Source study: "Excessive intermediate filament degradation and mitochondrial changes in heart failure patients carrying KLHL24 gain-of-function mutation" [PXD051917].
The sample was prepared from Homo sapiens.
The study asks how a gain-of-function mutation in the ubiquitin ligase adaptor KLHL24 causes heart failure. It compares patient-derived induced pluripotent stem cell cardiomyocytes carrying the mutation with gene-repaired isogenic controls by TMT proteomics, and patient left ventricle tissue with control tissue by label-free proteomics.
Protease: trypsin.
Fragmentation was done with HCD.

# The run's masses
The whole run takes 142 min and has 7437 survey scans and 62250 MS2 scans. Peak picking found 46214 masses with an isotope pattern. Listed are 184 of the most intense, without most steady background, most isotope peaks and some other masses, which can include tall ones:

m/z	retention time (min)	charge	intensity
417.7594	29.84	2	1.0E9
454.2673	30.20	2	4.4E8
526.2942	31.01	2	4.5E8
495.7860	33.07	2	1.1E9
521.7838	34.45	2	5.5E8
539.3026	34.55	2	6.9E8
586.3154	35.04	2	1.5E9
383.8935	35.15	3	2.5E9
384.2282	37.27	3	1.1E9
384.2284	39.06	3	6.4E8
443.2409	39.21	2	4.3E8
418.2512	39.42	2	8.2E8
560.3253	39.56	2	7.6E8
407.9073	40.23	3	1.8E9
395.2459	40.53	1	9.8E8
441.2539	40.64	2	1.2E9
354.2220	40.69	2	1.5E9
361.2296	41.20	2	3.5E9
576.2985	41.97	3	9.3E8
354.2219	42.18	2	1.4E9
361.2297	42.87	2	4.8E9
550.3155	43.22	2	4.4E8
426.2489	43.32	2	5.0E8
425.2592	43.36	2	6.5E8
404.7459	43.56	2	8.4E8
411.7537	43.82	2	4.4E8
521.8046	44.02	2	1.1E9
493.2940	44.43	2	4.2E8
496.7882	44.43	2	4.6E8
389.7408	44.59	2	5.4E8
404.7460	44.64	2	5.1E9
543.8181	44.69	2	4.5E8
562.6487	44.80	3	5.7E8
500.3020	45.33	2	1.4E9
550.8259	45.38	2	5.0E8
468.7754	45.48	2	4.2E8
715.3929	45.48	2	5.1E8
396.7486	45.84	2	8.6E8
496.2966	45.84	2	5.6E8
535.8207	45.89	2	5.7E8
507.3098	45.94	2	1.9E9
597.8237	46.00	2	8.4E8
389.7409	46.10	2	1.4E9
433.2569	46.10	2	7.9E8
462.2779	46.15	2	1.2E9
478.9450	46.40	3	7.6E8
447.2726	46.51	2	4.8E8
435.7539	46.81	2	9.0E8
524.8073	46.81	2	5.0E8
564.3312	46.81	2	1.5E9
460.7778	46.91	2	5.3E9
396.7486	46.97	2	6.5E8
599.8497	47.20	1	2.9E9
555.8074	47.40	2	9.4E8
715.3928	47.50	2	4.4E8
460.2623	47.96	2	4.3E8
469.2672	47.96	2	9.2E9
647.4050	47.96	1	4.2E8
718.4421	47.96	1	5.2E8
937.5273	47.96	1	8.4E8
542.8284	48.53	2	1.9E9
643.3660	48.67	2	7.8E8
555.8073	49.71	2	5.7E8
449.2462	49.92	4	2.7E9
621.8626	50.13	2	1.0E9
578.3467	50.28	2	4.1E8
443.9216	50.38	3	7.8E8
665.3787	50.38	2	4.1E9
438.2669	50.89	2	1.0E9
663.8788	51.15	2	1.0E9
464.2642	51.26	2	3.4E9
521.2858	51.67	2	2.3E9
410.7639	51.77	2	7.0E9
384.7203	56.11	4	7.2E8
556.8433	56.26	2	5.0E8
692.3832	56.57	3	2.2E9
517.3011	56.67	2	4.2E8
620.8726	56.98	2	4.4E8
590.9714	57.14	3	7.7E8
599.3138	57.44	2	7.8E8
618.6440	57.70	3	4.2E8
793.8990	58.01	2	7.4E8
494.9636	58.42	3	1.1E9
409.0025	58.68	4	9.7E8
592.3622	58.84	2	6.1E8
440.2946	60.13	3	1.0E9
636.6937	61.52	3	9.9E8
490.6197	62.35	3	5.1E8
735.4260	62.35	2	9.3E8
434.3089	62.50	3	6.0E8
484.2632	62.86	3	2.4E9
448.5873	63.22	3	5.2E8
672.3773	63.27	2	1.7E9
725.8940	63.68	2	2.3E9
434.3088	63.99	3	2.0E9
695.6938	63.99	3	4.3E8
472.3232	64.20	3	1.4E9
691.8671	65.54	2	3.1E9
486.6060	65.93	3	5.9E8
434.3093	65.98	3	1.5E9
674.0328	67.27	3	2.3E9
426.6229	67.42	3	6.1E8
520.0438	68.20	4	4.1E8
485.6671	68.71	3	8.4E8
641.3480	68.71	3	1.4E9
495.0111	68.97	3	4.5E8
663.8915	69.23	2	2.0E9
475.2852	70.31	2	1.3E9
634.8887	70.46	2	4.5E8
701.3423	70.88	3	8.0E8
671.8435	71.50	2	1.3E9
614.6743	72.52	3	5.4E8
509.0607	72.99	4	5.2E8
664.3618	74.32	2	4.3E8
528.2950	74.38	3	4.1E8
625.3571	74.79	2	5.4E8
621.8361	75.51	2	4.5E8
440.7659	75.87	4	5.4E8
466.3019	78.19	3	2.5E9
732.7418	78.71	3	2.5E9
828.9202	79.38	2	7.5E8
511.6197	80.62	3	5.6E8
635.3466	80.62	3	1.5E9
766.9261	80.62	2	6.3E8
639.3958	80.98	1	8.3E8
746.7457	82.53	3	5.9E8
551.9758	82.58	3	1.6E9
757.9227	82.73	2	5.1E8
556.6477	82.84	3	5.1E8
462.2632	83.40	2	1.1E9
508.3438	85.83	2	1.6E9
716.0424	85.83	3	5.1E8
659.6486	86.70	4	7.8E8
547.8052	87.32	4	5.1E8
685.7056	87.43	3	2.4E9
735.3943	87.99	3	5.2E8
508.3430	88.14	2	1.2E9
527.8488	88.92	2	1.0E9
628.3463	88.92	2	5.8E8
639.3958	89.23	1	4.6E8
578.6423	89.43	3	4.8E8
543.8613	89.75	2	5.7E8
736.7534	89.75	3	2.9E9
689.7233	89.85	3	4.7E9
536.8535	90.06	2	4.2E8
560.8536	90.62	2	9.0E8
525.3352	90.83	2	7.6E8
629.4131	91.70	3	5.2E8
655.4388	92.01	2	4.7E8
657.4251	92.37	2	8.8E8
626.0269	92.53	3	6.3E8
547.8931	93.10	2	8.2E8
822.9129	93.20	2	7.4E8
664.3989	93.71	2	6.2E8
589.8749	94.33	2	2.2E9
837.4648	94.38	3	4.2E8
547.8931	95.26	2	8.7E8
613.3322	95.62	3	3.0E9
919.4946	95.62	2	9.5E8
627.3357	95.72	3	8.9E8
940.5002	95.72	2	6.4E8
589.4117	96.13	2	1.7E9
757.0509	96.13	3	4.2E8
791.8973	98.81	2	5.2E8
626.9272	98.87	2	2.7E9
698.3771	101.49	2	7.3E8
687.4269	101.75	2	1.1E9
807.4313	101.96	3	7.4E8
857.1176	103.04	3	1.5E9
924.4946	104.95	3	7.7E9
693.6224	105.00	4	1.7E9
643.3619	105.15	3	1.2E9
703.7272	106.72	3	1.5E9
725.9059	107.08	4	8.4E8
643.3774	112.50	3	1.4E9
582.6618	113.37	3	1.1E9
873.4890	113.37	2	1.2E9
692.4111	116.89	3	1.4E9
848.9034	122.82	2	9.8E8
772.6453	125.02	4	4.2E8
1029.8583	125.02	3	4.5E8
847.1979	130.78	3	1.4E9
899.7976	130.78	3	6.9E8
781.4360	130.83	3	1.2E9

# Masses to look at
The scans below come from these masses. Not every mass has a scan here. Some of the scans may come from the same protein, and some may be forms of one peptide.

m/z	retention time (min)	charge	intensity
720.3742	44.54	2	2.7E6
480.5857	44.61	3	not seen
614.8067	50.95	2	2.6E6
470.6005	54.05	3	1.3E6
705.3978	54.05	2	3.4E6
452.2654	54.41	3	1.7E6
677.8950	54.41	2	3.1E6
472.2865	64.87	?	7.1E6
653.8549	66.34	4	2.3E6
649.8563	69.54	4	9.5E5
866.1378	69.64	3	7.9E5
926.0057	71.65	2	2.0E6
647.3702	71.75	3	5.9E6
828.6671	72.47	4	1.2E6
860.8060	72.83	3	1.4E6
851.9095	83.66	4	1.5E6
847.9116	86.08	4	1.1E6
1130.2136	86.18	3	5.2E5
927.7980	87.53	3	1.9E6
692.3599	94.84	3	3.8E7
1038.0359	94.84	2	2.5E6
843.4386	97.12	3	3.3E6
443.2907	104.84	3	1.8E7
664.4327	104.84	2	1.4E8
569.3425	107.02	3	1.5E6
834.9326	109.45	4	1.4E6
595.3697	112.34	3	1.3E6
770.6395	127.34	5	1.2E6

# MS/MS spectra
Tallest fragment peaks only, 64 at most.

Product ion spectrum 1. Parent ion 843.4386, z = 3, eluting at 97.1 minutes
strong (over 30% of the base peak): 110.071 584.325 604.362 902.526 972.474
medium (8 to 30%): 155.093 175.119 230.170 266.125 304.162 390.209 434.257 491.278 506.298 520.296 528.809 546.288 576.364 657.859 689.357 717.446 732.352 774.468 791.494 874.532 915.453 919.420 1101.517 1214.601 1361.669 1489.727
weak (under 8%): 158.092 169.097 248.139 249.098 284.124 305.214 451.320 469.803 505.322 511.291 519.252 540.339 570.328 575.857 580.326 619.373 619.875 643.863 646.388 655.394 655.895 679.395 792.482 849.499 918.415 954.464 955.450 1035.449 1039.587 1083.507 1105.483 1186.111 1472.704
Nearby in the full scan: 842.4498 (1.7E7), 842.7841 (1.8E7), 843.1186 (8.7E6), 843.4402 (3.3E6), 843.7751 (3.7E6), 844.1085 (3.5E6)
Potential peptides:
- (tmtpro)-EGILGQHQFLEGPEGIENTR - 99%
Marked peaks: 110.071 = immonium H, 902.526 = b(6), 972.474 = y(9), 604.362 = b(3), 584.325 = b(8)^2, 1101.517 = y(10), 1361.669 = y(12), 1214.601 = y(11), 175.119 = y(1), 717.446 = b(4), 689.357 = y(6), 774.468 = b(5), 520.296 = b(7)^2, 915.453 = y(8), 266.125 = QH internal, 576.364 = a(3), 491.278 = b(2), 657.859 = b(9)^2, 874.532 = a(6), 390.209 = y(3), 1489.727 = y(13), 434.257 = b(1), 1472.704 = y(13)-17, 1083.507 = y(10)-18, 284.124 = EGP internal, 305.214 = intact tag, 158.092 = y(1)-17, 1039.587 = b(7), 955.450 = y(9)-17, 519.252 = y(4), 511.291 = b(7)-18^2, 954.464 = y(9)-18

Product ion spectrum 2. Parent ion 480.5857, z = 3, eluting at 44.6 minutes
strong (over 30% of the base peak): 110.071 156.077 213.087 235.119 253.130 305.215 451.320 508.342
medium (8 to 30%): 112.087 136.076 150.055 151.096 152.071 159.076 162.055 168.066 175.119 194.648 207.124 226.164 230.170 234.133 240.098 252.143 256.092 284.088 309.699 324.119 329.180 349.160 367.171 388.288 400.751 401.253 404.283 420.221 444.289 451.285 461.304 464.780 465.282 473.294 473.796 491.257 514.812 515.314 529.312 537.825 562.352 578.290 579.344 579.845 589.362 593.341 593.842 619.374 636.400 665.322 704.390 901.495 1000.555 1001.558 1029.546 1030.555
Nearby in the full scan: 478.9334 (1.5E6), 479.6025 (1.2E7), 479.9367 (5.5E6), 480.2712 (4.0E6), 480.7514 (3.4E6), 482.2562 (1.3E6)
Potential peptides:
- (tmtpro)-VGQDASSAGSTR - 90%
Marked peaks: 305.215 = intact tag, 404.283 = b(1), 175.119 = y(1), 704.390 = b(4), 665.322 = y(7), 420.221 = y(4), 461.304 = b(2), 578.290 = y(6), 589.362 = b(3), 112.087 = immonium R-17, 491.257 = y(5)

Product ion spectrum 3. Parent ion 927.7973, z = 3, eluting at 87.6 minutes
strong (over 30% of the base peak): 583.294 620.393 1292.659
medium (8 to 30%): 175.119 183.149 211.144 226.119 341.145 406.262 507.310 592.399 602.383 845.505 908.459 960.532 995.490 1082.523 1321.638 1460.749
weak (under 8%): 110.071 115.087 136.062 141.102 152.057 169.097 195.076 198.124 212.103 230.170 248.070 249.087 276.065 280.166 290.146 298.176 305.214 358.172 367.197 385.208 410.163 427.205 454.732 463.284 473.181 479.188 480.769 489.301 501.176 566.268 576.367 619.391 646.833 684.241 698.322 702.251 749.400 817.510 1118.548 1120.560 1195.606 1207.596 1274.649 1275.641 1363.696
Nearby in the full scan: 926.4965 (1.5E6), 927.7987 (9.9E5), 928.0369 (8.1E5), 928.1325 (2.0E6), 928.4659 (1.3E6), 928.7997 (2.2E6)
Potential peptides:
- (tmtpro)-TTLPQDC(cam)SNPAPLSSPLN(deam)GVHDR - 99%
Marked peaks: 620.393 = b(3), 583.294 = y(5), 1292.659 = y(12), 341.145 = PQD internal, 507.310 = b(2), 908.459 = y(8), 1082.523 = y(10), 183.149 = LP-28 internal, 175.119 = y(1), 592.399 = a(3), 226.119 = PQ internal, 602.383 = b(3)-18, 960.532 = b(6), 845.505 = b(5), 1460.749 = y(14), 995.490 = y(9), 406.262 = b(1), 211.144 = LP internal, 1321.638 = b(9), 702.251 = PQDC(cam)SN internal, 169.097 = PA internal, 141.102 = PA-28 internal, 427.205 = y(3), 1275.641 = y(12)-17, 489.301 = b(2)-18, 1195.606 = y(11), 698.322 = y(6), 501.176 = PQDC(cam) internal, 1363.696 = y(13), 276.065 = DC(cam) internal, 298.176 = PLS internal, 1274.649 = y(12)-18, 110.071 = immonium H, 212.103 = NP internal, 566.268 = y(5)-17, 280.166 = PLS-18 internal, 646.833 = y(12)^2, 1120.560 = b(7), 290.146 = y(2), 817.510 = a(5), 1207.596 = b(8), 454.732 = y(8)^2, 248.070 = C(cam)S internal, 385.208 = PLSS internal, 305.214 = intact tag, 198.124 = PQ-28 internal

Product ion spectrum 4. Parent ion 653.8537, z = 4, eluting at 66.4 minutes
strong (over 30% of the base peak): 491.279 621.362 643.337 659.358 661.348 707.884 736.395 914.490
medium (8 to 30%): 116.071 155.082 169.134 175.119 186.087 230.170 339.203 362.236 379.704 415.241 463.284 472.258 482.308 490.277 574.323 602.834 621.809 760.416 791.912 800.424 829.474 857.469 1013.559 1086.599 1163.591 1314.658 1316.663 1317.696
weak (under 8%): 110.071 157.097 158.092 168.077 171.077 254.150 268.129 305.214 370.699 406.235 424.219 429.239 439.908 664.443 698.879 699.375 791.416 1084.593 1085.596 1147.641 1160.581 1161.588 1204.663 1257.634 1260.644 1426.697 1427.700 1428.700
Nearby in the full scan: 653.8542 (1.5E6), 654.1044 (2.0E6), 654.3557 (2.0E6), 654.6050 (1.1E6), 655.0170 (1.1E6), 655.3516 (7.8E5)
Potential peptides:
- (tmtpro)-GEP(ox)GPVGVQGPP(ox)GPAGEEGK(tmtpro)R - 75%
Marked peaks: 661.348 = b(4), 659.358 = y(10)^2, 491.279 = b(2), 707.884 = y(11)^2, 643.337 = b(4)-18, 736.395 = y(12)^2, 914.490 = b(7), 857.469 = b(6), 602.834 = y(9)^2, 472.258 = y(11)^3, 791.912 = y(13)-17^2, 829.474 = a(6), 574.323 = y(8)^2, 175.119 = y(1), 155.082 = GP internal, 800.424 = y(13)^2, 186.087 = QG internal, 490.277 = y(6)^2, 362.236 = b(1), 1013.559 = b(8), 463.284 = a(2), 157.097 = VG internal, 268.129 = P(ox)GP internal, 305.214 = intact tag, 171.077 = P(ox)G internal, 1204.663 = y(9), 254.150 = GPV internal, 439.908 = y(10)^3, 664.443 = y(3), 698.879 = y(11)-18^2, 699.375 = y(11)-17^2, 158.092 = y(1)-17, 1147.641 = y(8), 791.416 = y(13)-18^2, 424.219 = P(ox)GPVG internal

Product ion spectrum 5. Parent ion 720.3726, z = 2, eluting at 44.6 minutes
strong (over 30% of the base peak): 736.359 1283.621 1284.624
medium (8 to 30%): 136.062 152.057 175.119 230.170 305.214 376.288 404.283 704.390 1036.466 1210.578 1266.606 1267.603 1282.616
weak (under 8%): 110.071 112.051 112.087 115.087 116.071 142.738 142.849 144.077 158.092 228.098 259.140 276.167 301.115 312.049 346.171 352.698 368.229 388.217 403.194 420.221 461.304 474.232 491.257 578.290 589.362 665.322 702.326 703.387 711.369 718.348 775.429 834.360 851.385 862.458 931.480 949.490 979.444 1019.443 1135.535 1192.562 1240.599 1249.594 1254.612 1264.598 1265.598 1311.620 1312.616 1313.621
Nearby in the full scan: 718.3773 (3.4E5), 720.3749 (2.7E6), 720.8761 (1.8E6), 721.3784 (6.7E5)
Same neutral mass as scan 2, in a different charge state and at about the same time. Recurring here: scan 2's b(2), b(3), b(4), y(1), y(4), y(5), y(6) and y(7).
Potential peptides:
- (tmtpro)-VGQDASSAGSTR - 99%
Marked peaks: 736.359 = y(8), 1036.466 = y(11), 175.119 = y(1), 404.283 = b(1), 704.390 = b(4), 305.214 = intact tag, 376.288 = a(1), 851.385 = y(9), 665.322 = y(7), 491.257 = y(5), 158.092 = y(1)-17, 259.140 = y(2)-17, 578.290 = y(6), 718.348 = y(8)-18, 775.429 = b(5), 589.362 = b(3), 420.221 = y(4), 461.304 = b(2), 276.167 = y(2), 112.087 = immonium R-17, 862.458 = b(6), 301.115 = GQD internal, 711.369 = parent-18^2, 403.194 = y(4)-17, 949.490 = b(7), 979.444 = y(10), 834.360 = y(9)-17, 346.171 = y(3)-17, 1019.443 = y(11)-17, 931.480 = b(7)-18, 474.232 = y(5)-17

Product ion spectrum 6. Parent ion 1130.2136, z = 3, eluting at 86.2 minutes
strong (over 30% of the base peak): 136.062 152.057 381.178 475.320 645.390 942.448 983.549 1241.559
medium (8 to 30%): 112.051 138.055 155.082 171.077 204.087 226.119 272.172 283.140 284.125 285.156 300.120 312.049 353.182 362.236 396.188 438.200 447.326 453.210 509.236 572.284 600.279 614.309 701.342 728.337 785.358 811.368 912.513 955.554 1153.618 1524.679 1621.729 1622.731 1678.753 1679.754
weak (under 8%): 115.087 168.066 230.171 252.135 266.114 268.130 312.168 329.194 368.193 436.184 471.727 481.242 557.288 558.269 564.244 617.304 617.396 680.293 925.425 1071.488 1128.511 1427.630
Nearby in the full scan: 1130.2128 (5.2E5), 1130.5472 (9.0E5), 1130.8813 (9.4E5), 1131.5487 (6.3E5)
Potential peptides:
- (tmtpro)-GLP(ox)GPP(ox)GAP(ox)GPQGFQGPPGEP(ox)GEP(ox)GASGPMGPR - 70%
Marked peaks: 475.320 = b(2), 1241.559 = y(13), 942.448 = y(10), 983.549 = b(8), 645.390 = b(4), 381.178 = P(ox)GPP(ox) internal, 362.236 = b(1), 955.554 = a(8), 811.368 = y(17)^2, 447.326 = a(2), 284.125 = PGE internal, 396.188 = P(ox)GPQ internal, 912.513 = b(7), 1524.679 = y(16), 155.082 = GP internal, 171.077 = P(ox)G internal, 509.236 = P(ox)GPP(ox)GA internal, 438.200 = P(ox)GPP(ox)G internal, 1622.731 = y(17)+i, 1679.754 = y(18)+i, 701.342 = y(7), 453.210 = P(ox)GPQG internal, 1621.729 = y(17), 1678.753 = y(18), 283.140 = GPQ internal, 226.119 = PQ internal, 600.279 = P(ox)GPQGF internal, 614.309 = y(6), 300.120 = GEP(ox) internal, 1153.618 = b(10), 272.172 = y(2), 1427.630 = y(15), 557.288 = y(5), 329.194 = y(3), 252.135 = GPP internal, 266.114 = PGE-18 internal, 268.130 = P(ox)GP internal, 1071.488 = y(11), 1128.511 = y(12), 312.168 = y(3)-17, 925.425 = y(10)-17, 471.727 = y(10)^2, 617.396 = a(4), 558.269 = PQGFQ internal

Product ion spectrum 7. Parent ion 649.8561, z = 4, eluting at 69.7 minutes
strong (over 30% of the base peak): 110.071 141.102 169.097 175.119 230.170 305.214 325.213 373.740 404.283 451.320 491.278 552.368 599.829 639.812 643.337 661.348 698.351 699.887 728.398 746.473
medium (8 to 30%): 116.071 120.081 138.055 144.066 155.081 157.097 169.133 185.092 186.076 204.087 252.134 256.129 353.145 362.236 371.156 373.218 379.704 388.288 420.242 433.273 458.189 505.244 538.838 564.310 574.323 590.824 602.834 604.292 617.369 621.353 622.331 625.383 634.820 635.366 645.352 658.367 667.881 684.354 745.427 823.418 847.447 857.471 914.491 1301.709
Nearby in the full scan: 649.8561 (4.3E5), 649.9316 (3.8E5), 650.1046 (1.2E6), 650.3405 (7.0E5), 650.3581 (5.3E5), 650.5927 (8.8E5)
Potential peptides:
- (tmtpro)-GEP(ox)GPVGVQGPPGPAGEEGK(tmtpro)R - 70%
Marked peaks: 661.348 = b(4), 491.278 = b(2), 305.214 = intact tag, 728.398 = y(12)^2, 643.337 = b(4)-18, 699.887 = y(11)^2, 175.119 = y(1), 914.491 = b(7), 645.352 = parent-18^4, 602.834 = y(9)^2, 1301.709 = y(10), 574.323 = y(8)^2, 857.471 = b(6), 362.236 = b(1), 252.134 = GPP internal

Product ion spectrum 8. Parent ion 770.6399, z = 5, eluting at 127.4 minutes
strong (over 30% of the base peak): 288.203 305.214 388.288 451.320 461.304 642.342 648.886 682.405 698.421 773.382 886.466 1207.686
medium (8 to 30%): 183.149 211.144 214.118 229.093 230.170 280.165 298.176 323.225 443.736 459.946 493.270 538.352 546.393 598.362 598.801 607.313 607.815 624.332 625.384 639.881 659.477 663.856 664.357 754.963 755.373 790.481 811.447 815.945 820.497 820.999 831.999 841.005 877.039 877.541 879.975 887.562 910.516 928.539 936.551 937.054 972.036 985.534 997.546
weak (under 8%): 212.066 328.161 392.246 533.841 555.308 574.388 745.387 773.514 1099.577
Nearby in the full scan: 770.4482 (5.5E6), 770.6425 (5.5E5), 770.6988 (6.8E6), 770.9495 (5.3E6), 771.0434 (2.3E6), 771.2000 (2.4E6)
Potential peptides: not identified
Part of the spectrum fits: (tmtpro)-SYSMIVNNLLK(tmtpro)PISVEGSSK(tmtpro), 4+, precursor 770.45. Ions: 451.320 = y(1), 538.352 = y(2), 555.308 = b(2), 625.384 = y(3), 642.342 = b(3), 682.405 = y(4), 773.382 = b(4), 811.447 = y(5), 886.466 = b(5), 910.516 = y(6), 985.534 = b(6), 997.546 = y(7), 1099.577 = b(7), 1207.686 = y(9)

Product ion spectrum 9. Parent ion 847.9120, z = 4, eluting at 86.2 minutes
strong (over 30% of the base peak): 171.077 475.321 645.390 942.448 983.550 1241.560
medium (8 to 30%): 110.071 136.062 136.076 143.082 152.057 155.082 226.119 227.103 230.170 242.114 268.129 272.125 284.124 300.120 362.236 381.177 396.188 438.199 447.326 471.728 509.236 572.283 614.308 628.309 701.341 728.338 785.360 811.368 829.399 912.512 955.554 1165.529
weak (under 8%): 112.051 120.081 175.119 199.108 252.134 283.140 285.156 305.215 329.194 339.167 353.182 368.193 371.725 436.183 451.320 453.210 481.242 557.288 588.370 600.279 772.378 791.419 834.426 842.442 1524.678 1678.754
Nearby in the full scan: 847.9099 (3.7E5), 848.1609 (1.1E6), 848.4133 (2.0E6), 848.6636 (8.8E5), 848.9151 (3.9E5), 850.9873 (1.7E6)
Potential peptides:
- (tmtpro)-GLP(ox)GPP(ox)GAP(ox)GPQGFQGPPGEP(ox)GEP(ox)GASGPMGPR - 65%
Marked peaks: 475.321 = b(2), 942.448 = y(10), 645.390 = b(4), 1241.560 = y(13), 171.077 = P(ox)G internal, 983.550 = b(8), 300.120 = GEP(ox) internal, 362.236 = b(1), 381.177 = P(ox)GPP(ox) internal, 438.199 = P(ox)GPP(ox)G internal, 701.341 = y(7), 471.728 = y(10)^2, 447.326 = a(2), 143.082 = P(ox)G-28 internal, 284.124 = PGE internal, 396.188 = P(ox)GPQ internal, 614.308 = y(6), 155.082 = GP internal, 955.554 = a(8), 829.399 = y(9), 912.512 = b(7), 268.129 = P(ox)GP internal, 226.119 = PQ internal, 811.368 = y(17)^2, 509.236 = P(ox)GPP(ox)GA internal, 242.114 = P(ox)GA internal, 1524.678 = y(16), 772.378 = y(8), 453.210 = P(ox)GPQG internal, 557.288 = y(5), 600.279 = P(ox)GPQGF internal, 339.167 = PP(ox)GA internal, 305.215 = intact tag, 120.081 = immonium F, 252.134 = GPP internal, 283.140 = GPQ internal, 175.119 = y(1), 329.194 = y(3), 588.370 = b(3), 1678.754 = y(18)

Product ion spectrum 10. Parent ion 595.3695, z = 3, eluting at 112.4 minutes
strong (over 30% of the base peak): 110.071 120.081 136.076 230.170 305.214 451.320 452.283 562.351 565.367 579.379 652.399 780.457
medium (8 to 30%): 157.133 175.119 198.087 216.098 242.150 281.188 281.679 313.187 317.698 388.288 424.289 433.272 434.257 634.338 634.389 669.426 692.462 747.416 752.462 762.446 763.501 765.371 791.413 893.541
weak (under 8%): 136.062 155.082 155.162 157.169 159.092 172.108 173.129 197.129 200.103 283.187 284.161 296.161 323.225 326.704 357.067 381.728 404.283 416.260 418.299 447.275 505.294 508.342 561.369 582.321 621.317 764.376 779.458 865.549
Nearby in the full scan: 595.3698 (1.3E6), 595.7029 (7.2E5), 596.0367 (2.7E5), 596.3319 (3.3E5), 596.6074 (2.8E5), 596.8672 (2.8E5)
Potential peptides:
- (tmtpro)-FISQLQALQK(tmtpro) - 99%
Marked peaks: 451.320 = y(1), 780.457 = b(4), 452.283 = b(1), 565.367 = b(2), 579.379 = y(2), 305.214 = intact tag, 652.399 = b(3), 562.351 = y(2)-17, 120.081 = immonium F, 634.389 = b(3)-18, 692.462 = y(3), 762.446 = b(4)-18, 893.541 = b(5), 242.150 = QL internal, 752.462 = a(4), 281.679 = y(2)-17^2, 763.501 = y(4), 216.098 = SQ internal, 313.187 = LQA internal, 424.289 = a(1), 198.087 = SQ-18 internal, 561.369 = y(2)-18, 200.103 = QA internal, 865.549 = a(5), 172.108 = QA-28 internal

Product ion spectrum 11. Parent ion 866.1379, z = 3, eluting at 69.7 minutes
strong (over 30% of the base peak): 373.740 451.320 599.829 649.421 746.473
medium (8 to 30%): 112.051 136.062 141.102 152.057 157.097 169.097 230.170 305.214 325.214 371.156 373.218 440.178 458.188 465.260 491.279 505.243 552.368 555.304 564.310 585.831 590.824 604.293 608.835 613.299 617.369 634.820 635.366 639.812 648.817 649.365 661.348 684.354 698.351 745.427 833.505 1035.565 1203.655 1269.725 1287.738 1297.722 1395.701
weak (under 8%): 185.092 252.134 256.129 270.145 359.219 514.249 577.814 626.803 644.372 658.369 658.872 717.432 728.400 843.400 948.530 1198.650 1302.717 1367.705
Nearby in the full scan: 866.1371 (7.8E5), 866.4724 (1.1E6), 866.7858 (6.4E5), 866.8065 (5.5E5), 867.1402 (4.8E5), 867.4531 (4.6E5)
Potential peptides:
- (tmtpro)-GEP(ox)GPVGVQGPPGPAGEEGK(tmtpro)R - 40%
Marked peaks: 491.279 = b(2), 305.214 = intact tag, 661.348 = b(4), 728.400 = y(12)^2, 1198.650 = b(10)

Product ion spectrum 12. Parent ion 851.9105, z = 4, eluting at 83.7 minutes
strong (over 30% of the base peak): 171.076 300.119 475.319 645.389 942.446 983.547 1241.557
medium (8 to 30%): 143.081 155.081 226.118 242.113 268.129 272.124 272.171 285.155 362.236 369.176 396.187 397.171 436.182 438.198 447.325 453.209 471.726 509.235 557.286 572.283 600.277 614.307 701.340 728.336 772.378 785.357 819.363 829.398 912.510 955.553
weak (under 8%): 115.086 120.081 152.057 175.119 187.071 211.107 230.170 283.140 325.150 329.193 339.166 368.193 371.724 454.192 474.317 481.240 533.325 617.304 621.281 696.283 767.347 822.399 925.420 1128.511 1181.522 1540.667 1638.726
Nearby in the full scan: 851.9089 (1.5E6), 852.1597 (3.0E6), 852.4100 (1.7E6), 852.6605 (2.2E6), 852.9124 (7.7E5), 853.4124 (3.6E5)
Potential peptides:
- (tmtpro)-GLP(ox)GPP(ox)GAP(ox)GPQGFQGPP(ox)GEP(ox)GEP(ox)GASGPMGPR - 65%
Marked peaks: 475.319 = b(2), 645.389 = b(4), 942.446 = y(10), 171.076 = P(ox)G internal, 1241.557 = y(13), 300.119 = P(ox)GE internal, 983.547 = b(8), 362.236 = b(1), 397.171 = PP(ox)GE internal, 701.340 = y(7), 447.325 = a(2), 471.726 = y(10)^2, 268.129 = P(ox)GP internal, 143.081 = P(ox)G-28 internal, 396.187 = P(ox)GPQ internal, 438.198 = P(ox)GPP(ox)G internal, 614.307 = y(6), 829.398 = y(9), 955.553 = a(8), 912.510 = b(7), 226.118 = PQ internal, 509.235 = P(ox)GPP(ox)GA internal, 242.113 = P(ox)GA internal, 155.081 = GP internal, 557.286 = y(5), 453.209 = P(ox)GPQG internal, 772.378 = y(8), 819.363 = y(17)^2, 272.171 = y(2), 600.277 = P(ox)GPQGF internal, 283.140 = GPQ internal, 339.166 = PP(ox)GA internal, 1540.667 = y(16), 329.193 = y(3), 1128.511 = y(12), 120.081 = immonium F, 925.420 = y(10)-17, 175.119 = y(1), 187.071 = GE internal, 325.150 = GPP(ox)G internal, 621.281 = y(13)^2, 211.107 = PP(ox) internal

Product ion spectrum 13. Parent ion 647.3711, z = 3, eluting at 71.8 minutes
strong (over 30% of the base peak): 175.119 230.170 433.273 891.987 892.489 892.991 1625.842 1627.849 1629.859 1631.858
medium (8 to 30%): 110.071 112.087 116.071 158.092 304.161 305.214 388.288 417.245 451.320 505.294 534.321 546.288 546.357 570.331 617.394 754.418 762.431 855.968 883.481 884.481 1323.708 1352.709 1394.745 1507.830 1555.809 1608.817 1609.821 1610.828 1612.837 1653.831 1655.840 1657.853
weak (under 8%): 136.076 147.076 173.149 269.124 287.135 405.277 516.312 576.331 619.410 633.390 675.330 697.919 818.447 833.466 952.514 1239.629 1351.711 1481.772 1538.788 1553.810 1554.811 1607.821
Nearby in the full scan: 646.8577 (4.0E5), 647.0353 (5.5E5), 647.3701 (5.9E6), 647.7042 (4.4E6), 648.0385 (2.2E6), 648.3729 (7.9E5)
Potential peptides:
- (tmtpro)-QIASEK(tmtpro)EEIER - 99%
Marked peaks: 175.119 = y(1), 433.273 = b(1), 546.357 = b(2), 305.214 = intact tag, 417.245 = y(3), 546.288 = y(4), 1394.745 = y(9), 617.394 = b(3), 1323.708 = y(8), 1507.830 = y(10), 762.431 = b(8)^2, 754.418 = y(10)^2, 112.087 = immonium R-17, 158.092 = y(1)-17, 304.161 = y(2), 833.466 = b(5), 405.277 = a(1), 675.330 = y(5), 287.135 = y(2)-17, 633.390 = b(6)^2

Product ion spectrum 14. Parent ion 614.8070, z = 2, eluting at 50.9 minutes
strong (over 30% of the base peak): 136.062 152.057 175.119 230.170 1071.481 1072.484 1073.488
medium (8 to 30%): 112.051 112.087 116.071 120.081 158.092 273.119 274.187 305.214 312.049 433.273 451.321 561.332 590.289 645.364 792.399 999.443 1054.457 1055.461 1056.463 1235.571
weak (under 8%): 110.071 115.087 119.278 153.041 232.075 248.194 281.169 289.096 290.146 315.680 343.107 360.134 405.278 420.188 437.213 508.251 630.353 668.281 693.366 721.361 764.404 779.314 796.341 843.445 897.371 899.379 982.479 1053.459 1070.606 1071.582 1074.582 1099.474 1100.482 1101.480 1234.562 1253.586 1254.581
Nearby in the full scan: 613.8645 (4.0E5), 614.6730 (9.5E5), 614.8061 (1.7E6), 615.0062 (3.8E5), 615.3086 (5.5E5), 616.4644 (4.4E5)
Potential peptides:
- (tmtpro)-QQC(cam)AFDR - 99%
Marked peaks: 175.119 = y(1), 120.081 = immonium F, 433.273 = b(1), 305.214 = intact tag, 112.087 = immonium R-17, 158.092 = y(1)-17, 561.332 = b(2), 792.399 = b(4), 273.119 = y(2)-17, 721.361 = b(3), 508.251 = y(4), 668.281 = y(5), 796.341 = y(6), 420.188 = y(3)-17, 437.213 = y(3), 405.278 = a(1), 290.146 = y(2), 360.134 = QC(cam)A internal, 764.404 = a(4), 693.366 = a(3), 779.314 = y(6)-17

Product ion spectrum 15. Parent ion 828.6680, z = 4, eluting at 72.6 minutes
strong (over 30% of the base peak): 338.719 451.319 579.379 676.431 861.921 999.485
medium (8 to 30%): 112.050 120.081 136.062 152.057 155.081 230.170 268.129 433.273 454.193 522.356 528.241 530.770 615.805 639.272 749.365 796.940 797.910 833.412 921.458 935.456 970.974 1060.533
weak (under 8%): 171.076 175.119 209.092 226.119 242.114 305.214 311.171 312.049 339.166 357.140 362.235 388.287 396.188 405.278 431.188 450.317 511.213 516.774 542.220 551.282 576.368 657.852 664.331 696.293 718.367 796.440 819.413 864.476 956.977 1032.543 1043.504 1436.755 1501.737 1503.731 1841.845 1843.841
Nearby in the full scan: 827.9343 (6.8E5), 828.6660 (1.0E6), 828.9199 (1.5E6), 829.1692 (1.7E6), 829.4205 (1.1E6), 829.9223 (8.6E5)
Potential peptides:
- (tmtpro)-GAP(ox)GDRGEP(ox)GPP(ox)GPAGFAGPP(ox)GADGQPGAK(tmtpro) - 65%
Marked peaks: 676.431 = y(4), 338.719 = y(4)^2, 579.379 = y(3), 999.485 = b(19)^2, 861.921 = b(16)^2, 451.319 = y(1), 749.365 = b(13)^2, 935.456 = b(17)^2, 970.974 = b(18)^2, 155.081 = GP internal, 522.356 = y(2), 120.081 = immonium F, 530.770 = b(8)^2, 433.273 = b(2), 454.193 = PP(ox)GAD internal, 268.129 = P(ox)GP internal, 1060.533 = b(8), 833.412 = b(15)^2, 615.805 = b(10)^2, 357.140 = AP(ox)GD internal, 305.214 = intact tag, 339.166 = P(ox)GPA internal, 664.331 = b(11)^2, 657.852 = y(11)^2, 718.367 = b(5), 226.119 = QP internal, 542.220 = P(ox)GADGQ internal, 362.235 = b(1), 511.213 = PP(ox)GADG internal, 396.188 = P(ox)GPAG internal, 1043.504 = b(8)-17, 171.076 = P(ox)G internal, 242.114 = AP(ox)G internal, 405.278 = a(2), 1032.543 = a(8)

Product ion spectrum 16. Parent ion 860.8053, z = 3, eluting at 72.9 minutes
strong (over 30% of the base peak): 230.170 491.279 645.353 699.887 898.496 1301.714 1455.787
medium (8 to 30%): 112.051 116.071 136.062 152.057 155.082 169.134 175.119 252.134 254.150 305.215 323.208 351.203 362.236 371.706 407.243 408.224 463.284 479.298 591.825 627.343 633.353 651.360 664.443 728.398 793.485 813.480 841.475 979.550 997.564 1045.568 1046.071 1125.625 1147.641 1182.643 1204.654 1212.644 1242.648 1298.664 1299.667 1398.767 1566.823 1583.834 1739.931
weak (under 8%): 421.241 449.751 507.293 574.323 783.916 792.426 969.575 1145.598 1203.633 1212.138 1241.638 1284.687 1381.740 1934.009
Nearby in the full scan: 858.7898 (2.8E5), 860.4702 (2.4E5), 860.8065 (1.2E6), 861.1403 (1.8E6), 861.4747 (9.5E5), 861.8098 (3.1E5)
Potential peptides:
- (tmtpro)-GEPGPVGVQGPPGPAGEEGK(tmtpro)R - 99%
Marked peaks: 491.279 = b(2), 645.353 = b(4), 1301.714 = y(10), 898.496 = b(7), 699.887 = y(11)^2, 1455.787 = y(12), 1398.767 = y(11), 841.475 = b(6), 728.398 = y(12)^2, 463.284 = a(2), 1204.654 = y(9), 175.119 = y(1), 997.564 = b(8), 1147.641 = y(8), 362.236 = b(1), 627.343 = b(4)-18, 155.082 = PG internal, 813.480 = a(6), 1046.071 = y(19)^2+i, 305.215 = intact tag, 1583.834 = y(13), 408.224 = PGPVG internal, 664.443 = y(3), 651.360 = y(10)^2, 1182.643 = b(10), 1566.823 = y(13)-17, 351.203 = PGPV internal, 1125.625 = b(9), 979.550 = y(6), 793.485 = y(4), 1045.568 = y(19)^2, 252.134 = PGP internal, 1739.931 = y(15), 254.150 = GPV internal, 969.575 = a(8), 1284.687 = y(10)-17, 507.293 = PGPVGV internal, 783.916 = y(13)-17^2, 1381.740 = y(11)-17, 574.323 = y(8)^2, 792.426 = y(13)^2

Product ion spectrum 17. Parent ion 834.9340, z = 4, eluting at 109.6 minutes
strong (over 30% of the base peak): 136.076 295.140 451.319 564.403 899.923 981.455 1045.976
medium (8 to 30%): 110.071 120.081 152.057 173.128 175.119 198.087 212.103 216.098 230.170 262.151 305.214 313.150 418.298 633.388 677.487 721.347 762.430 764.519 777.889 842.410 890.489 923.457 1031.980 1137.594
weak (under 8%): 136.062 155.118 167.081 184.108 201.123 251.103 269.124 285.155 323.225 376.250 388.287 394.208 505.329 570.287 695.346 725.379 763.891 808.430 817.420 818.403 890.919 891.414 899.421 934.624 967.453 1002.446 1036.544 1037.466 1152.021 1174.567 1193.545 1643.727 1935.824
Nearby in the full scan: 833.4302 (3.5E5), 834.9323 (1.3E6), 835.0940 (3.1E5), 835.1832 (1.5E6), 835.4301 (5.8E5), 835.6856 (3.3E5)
Potential peptides:
- (tmtpro)-AAYDREESTNLEDYEPNTVASLLK(tmtpro) - 99%
Marked peaks: 899.923 = b(13)^2, 1045.976 = b(15)^2, 451.319 = y(1), 564.403 = y(2), 295.140 = PNT-18 internal, 136.076 = immonium Y, 981.455 = b(14)^2, 212.103 = PN internal, 313.150 = PNT internal, 764.519 = y(4), 721.347 = b(10)^2, 842.410 = b(12)^2, 305.214 = intact tag, 777.889 = b(11)^2, 677.487 = y(3), 173.128 = TV-28 internal, 216.098 = TN internal, 198.087 = TN-18 internal, 725.379 = b(4), 376.250 = b(1), 1193.545 = b(18)-17^2, 1037.466 = b(15)-17^2, 184.108 = PN-28 internal, 201.123 = TV internal, 570.287 = b(7)^2, 891.414 = b(13)-17^2, 934.624 = y(6), 890.919 = b(13)-18^2

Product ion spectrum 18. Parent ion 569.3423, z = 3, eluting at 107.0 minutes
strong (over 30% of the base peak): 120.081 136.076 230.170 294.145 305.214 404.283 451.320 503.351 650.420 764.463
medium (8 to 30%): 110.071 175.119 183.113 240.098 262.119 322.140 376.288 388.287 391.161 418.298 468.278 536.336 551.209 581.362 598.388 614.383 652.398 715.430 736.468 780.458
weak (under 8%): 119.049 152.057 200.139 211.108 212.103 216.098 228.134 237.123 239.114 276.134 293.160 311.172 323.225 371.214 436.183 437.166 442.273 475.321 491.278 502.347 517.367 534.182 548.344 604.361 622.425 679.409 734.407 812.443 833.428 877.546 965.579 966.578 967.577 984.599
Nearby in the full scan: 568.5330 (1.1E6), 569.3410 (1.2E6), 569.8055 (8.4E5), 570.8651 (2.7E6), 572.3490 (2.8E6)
Potential peptides:
- (tmtpro)-VVFNLNTYK(tmtpro) - 99%
Marked peaks: 136.076 = immonium Y, 451.320 = y(1), 120.081 = immonium F, 503.351 = b(2), 404.283 = b(1), 764.463 = b(4), 650.420 = b(3), 305.214 = intact tag, 614.383 = y(2), 376.288 = a(1), 262.119 = FN internal, 715.430 = y(3), 736.468 = a(4), 622.425 = a(3), 877.546 = b(5), 200.139 = NL-28 internal, 228.134 = NL internal, 216.098 = NT internal, 812.443 = y(4)-17

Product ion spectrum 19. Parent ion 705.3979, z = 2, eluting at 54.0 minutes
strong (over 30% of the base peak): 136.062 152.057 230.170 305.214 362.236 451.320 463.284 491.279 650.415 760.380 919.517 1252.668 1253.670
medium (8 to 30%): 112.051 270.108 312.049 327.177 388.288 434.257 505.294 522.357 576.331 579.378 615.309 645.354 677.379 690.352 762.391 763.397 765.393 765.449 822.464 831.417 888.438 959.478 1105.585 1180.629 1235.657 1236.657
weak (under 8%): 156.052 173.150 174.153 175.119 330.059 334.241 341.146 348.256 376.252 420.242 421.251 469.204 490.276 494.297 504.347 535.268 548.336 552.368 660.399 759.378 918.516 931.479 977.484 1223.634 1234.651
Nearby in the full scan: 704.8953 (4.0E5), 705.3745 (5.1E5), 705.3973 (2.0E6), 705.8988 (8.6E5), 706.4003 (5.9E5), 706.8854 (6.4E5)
Potential peptides:
- (tmtpro)-GEPGDAGAK(tmtpro) - 99%
Marked peaks: 491.279 = b(2), 919.517 = y(7), 760.380 = b(5), 650.415 = y(4), 451.320 = y(1), 463.284 = a(2), 305.214 = intact tag, 362.236 = b(1), 579.378 = y(3), 888.438 = b(7), 959.478 = b(8), 522.357 = y(2), 831.417 = b(6), 270.108 = PGD internal, 765.449 = y(5), 822.464 = y(6), 645.354 = b(4), 469.204 = PGDAGA internal, 504.347 = y(2)-18, 341.146 = PGDA internal, 334.241 = a(1), 931.479 = a(8)

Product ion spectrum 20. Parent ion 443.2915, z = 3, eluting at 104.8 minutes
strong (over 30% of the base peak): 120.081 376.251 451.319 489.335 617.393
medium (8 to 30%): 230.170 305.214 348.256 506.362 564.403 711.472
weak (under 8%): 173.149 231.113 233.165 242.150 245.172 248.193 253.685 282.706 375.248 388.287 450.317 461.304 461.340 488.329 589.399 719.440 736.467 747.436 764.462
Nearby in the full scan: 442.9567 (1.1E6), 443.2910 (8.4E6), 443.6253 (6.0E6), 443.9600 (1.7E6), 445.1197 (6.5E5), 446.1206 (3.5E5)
Potential peptides:
- (tmtpro)-AAAVFIK(tmtpro) - 85%
- (tmtpro)-GLAAFLK(tmtpro) - 5%
Marked peaks (best match): 120.081 = immonium F, 376.251 = b(1), 451.319 = y(1), 617.393 = b(4), 564.403 = y(2), 348.256 = a(1), 305.214 = intact tag, 711.472 = y(3), 589.399 = a(4), 764.462 = b(5), 736.467 = a(5), 282.706 = y(2)^2, 242.150 = AAV internal

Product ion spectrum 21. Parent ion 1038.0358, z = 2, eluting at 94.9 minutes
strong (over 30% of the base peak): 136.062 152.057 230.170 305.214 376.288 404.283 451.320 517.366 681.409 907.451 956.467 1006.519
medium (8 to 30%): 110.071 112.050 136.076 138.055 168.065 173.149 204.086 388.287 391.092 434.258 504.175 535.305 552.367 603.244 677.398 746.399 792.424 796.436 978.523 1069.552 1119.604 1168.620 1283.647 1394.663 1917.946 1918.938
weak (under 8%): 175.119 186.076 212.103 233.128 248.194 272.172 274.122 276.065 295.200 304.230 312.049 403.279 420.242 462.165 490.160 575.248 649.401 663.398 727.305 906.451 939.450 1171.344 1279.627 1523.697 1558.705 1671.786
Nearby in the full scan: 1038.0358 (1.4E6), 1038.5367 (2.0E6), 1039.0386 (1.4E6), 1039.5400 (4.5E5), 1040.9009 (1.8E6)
Potential peptides:
- (tmtpro)-VLC(cam)DDVIC(cam)DETK(tmtpro) - 99%
Marked peaks: 404.283 = b(1), 907.451 = b(5), 305.214 = intact tag, 376.288 = a(1), 451.320 = y(1), 1006.519 = b(6), 956.467 = y(5), 517.366 = b(2), 681.409 = y(3), 552.367 = y(2), 792.424 = b(4), 1119.604 = b(7), 1069.552 = y(6), 796.436 = y(4), 1394.663 = b(9), 677.398 = b(3), 978.523 = a(6), 504.175 = LC(cam)DD internal, 1168.620 = y(7), 1283.647 = y(8), 391.092 = C(cam)DD internal, 663.398 = y(3)-18, 274.122 = LC(cam) internal, 490.160 = C(cam)DDV internal, 1671.786 = y(11), 649.401 = a(3), 276.065 = C(cam)D internal, 1558.705 = y(10), 1523.697 = b(10), 1279.627 = b(8)

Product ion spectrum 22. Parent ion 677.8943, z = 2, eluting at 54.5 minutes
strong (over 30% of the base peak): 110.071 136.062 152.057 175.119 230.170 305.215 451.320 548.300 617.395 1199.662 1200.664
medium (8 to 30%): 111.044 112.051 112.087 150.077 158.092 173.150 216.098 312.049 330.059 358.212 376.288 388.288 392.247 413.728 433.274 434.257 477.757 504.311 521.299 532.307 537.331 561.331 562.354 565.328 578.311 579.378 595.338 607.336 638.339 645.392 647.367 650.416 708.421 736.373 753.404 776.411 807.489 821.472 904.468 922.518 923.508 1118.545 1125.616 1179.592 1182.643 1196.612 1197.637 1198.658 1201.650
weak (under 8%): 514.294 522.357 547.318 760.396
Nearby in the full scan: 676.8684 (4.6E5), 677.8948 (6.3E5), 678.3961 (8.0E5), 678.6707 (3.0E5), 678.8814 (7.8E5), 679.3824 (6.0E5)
Potential peptides:
- (tmtpro)-ENVEGAK(tmtpro) - 99%
Marked peaks: 305.215 = intact tag, 451.320 = y(1), 548.300 = b(2), 776.411 = b(4), 434.257 = b(1), 579.378 = y(3), 647.367 = b(3), 708.421 = y(4), 904.468 = b(6), 807.489 = y(5), 562.354 = y(3)-17, 522.357 = y(2)

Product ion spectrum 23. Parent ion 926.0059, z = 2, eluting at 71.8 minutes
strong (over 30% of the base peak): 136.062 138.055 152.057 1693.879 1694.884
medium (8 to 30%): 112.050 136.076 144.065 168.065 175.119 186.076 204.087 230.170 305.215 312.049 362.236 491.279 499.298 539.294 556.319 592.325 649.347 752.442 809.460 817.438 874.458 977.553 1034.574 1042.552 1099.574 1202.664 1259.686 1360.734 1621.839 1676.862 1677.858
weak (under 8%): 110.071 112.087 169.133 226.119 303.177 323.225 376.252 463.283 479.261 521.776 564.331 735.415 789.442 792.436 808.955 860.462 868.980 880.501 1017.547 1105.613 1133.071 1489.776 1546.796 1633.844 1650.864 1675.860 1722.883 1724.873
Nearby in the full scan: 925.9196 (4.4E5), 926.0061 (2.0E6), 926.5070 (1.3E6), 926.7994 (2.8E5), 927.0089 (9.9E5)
Potential peptides:
- (tmtpro)-GETGPAGPAGPVGPVGAR - 99%
Marked peaks: 175.119 = y(1), 1360.734 = y(16), 1259.686 = y(15), 977.553 = y(11), 1202.664 = y(14), 491.279 = b(2), 649.347 = b(4), 1034.574 = y(12), 874.458 = b(7), 809.460 = y(9), 817.438 = b(6), 556.319 = y(6), 592.325 = b(3), 362.236 = b(1), 305.215 = intact tag, 752.442 = y(8), 499.298 = y(5), 539.294 = y(6)-17, 1099.574 = b(10), 1042.552 = b(9), 463.283 = a(2), 789.442 = a(6), 1105.613 = y(13), 1489.776 = y(17), 1017.547 = y(12)-17, 479.261 = PAGPVG internal, 303.177 = y(3), 564.331 = a(3), 226.119 = GPA internal, 880.501 = y(10), 735.415 = y(8)-17, 792.436 = y(9)-17, 112.087 = immonium R-17

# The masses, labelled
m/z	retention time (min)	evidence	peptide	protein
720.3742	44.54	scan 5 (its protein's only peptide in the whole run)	(tmtpro)-VGQDASSAGSTR	EFNB2 (rests on one peptide)
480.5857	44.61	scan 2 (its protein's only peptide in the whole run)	(tmtpro)-VGQDASSAGSTR	EFNB2 (rests on one peptide)
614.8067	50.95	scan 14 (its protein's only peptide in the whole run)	(tmtpro)-QQC(cam)AFDR	FAM76A (or a close relative) (rests on one peptide)
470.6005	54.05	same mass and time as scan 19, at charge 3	(tmtpro)-GEPGDAGAK(tmtpro)	COL1A1
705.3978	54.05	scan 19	(tmtpro)-GEPGDAGAK(tmtpro)	COL1A1
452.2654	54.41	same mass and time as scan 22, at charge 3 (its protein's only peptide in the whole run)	(tmtpro)-ENVEGAK(tmtpro)	LAMB4 (rests on one peptide)
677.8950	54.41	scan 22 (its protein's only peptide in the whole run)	(tmtpro)-ENVEGAK(tmtpro)	LAMB4 (rests on one peptide)
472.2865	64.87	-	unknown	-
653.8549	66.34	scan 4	(tmtpro)-GEP(ox)GPVGVQGPP(ox)GPAGEEGK(tmtpro)R (uncertain)	COL1A1, if the peptide is right
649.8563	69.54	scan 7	(tmtpro)-GEP(ox)GPVGVQGPPGPAGEEGK(tmtpro)R (uncertain)	COL1A1, if the peptide is right
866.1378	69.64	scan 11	(tmtpro)-GEP(ox)GPVGVQGPPGPAGEEGK(tmtpro)R (only a guess)	COL1A1, if the peptide is right
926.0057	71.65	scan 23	(tmtpro)-GETGPAGPAGPVGPVGAR	COL1A1
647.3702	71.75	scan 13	(tmtpro)-QIASEK(tmtpro)EEIER	RALBP1
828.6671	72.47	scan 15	(tmtpro)-GAP(ox)GDRGEP(ox)GPP(ox)GPAGFAGPP(ox)GADGQPGAK(tmtpro) (uncertain)	COL1A1, if the peptide is right
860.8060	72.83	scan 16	(tmtpro)-GEPGPVGVQGPPGPAGEEGK(tmtpro)R	COL1A1
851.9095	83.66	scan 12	(tmtpro)-GLP(ox)GPP(ox)GAP(ox)GPQGFQGPP(ox)GEP(ox)GEP(ox)GASGPMGPR (uncertain)	COL1A1, if the peptide is right
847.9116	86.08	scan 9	(tmtpro)-GLP(ox)GPP(ox)GAP(ox)GPQGFQGPPGEP(ox)GEP(ox)GASGPMGPR (uncertain)	COL1A1, if the peptide is right
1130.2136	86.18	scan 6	(tmtpro)-GLP(ox)GPP(ox)GAP(ox)GPQGFQGPPGEP(ox)GEP(ox)GASGPMGPR (uncertain)	COL1A1, if the peptide is right
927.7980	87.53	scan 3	(tmtpro)-TTLPQDC(cam)SNPAPLSSPLN(deam)GVHDR	GLB1
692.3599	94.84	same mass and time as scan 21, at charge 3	(tmtpro)-VLC(cam)DDVIC(cam)DETK(tmtpro)	COL1A1
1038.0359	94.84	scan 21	(tmtpro)-VLC(cam)DDVIC(cam)DETK(tmtpro)	COL1A1
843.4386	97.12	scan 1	(tmtpro)-EGILGQHQFLEGPEGIENTR	ITGA2
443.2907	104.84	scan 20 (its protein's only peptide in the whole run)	(tmtpro)-AAAVFIK(tmtpro)	VIPR1 (rests on one peptide)
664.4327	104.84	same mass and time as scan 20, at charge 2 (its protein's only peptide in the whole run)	(tmtpro)-AAAVFIK(tmtpro)	VIPR1 (rests on one peptide)
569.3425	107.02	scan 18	(tmtpro)-VVFNLNTYK(tmtpro)	ITGA2
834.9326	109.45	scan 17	(tmtpro)-AAYDREESTNLEDYEPNTVASLLK(tmtpro)	RALBP1
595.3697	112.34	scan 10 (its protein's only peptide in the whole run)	(tmtpro)-FISQLQALQK(tmtpro)	TYW1B (or a close relative) (rests on one peptide)
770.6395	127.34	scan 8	unknown	-

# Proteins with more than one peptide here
- Scans 1 and 18: 2 peptides of Integrin alpha-2 (ITGA2, P17301). These scans cover residues 222-230 and 534-553 of its 1181 residues.
- Scans 13 and 17: 2 peptides of RalA-binding protein 1 (RALBP1, Q15311). These scans cover residues 245-268 and 506-516 of its 655 residues.
- Scans 16, 19, 21 and 23: 4 peptides of Collagen alpha-1(I) chain (COL1A1, P02452). These scans cover residues 68-79, 449-469, 827-835 and 1067-1084 of its 1464 residues. Scans 4, 6, 7, 9, 11, 12 and 15 may belong here too.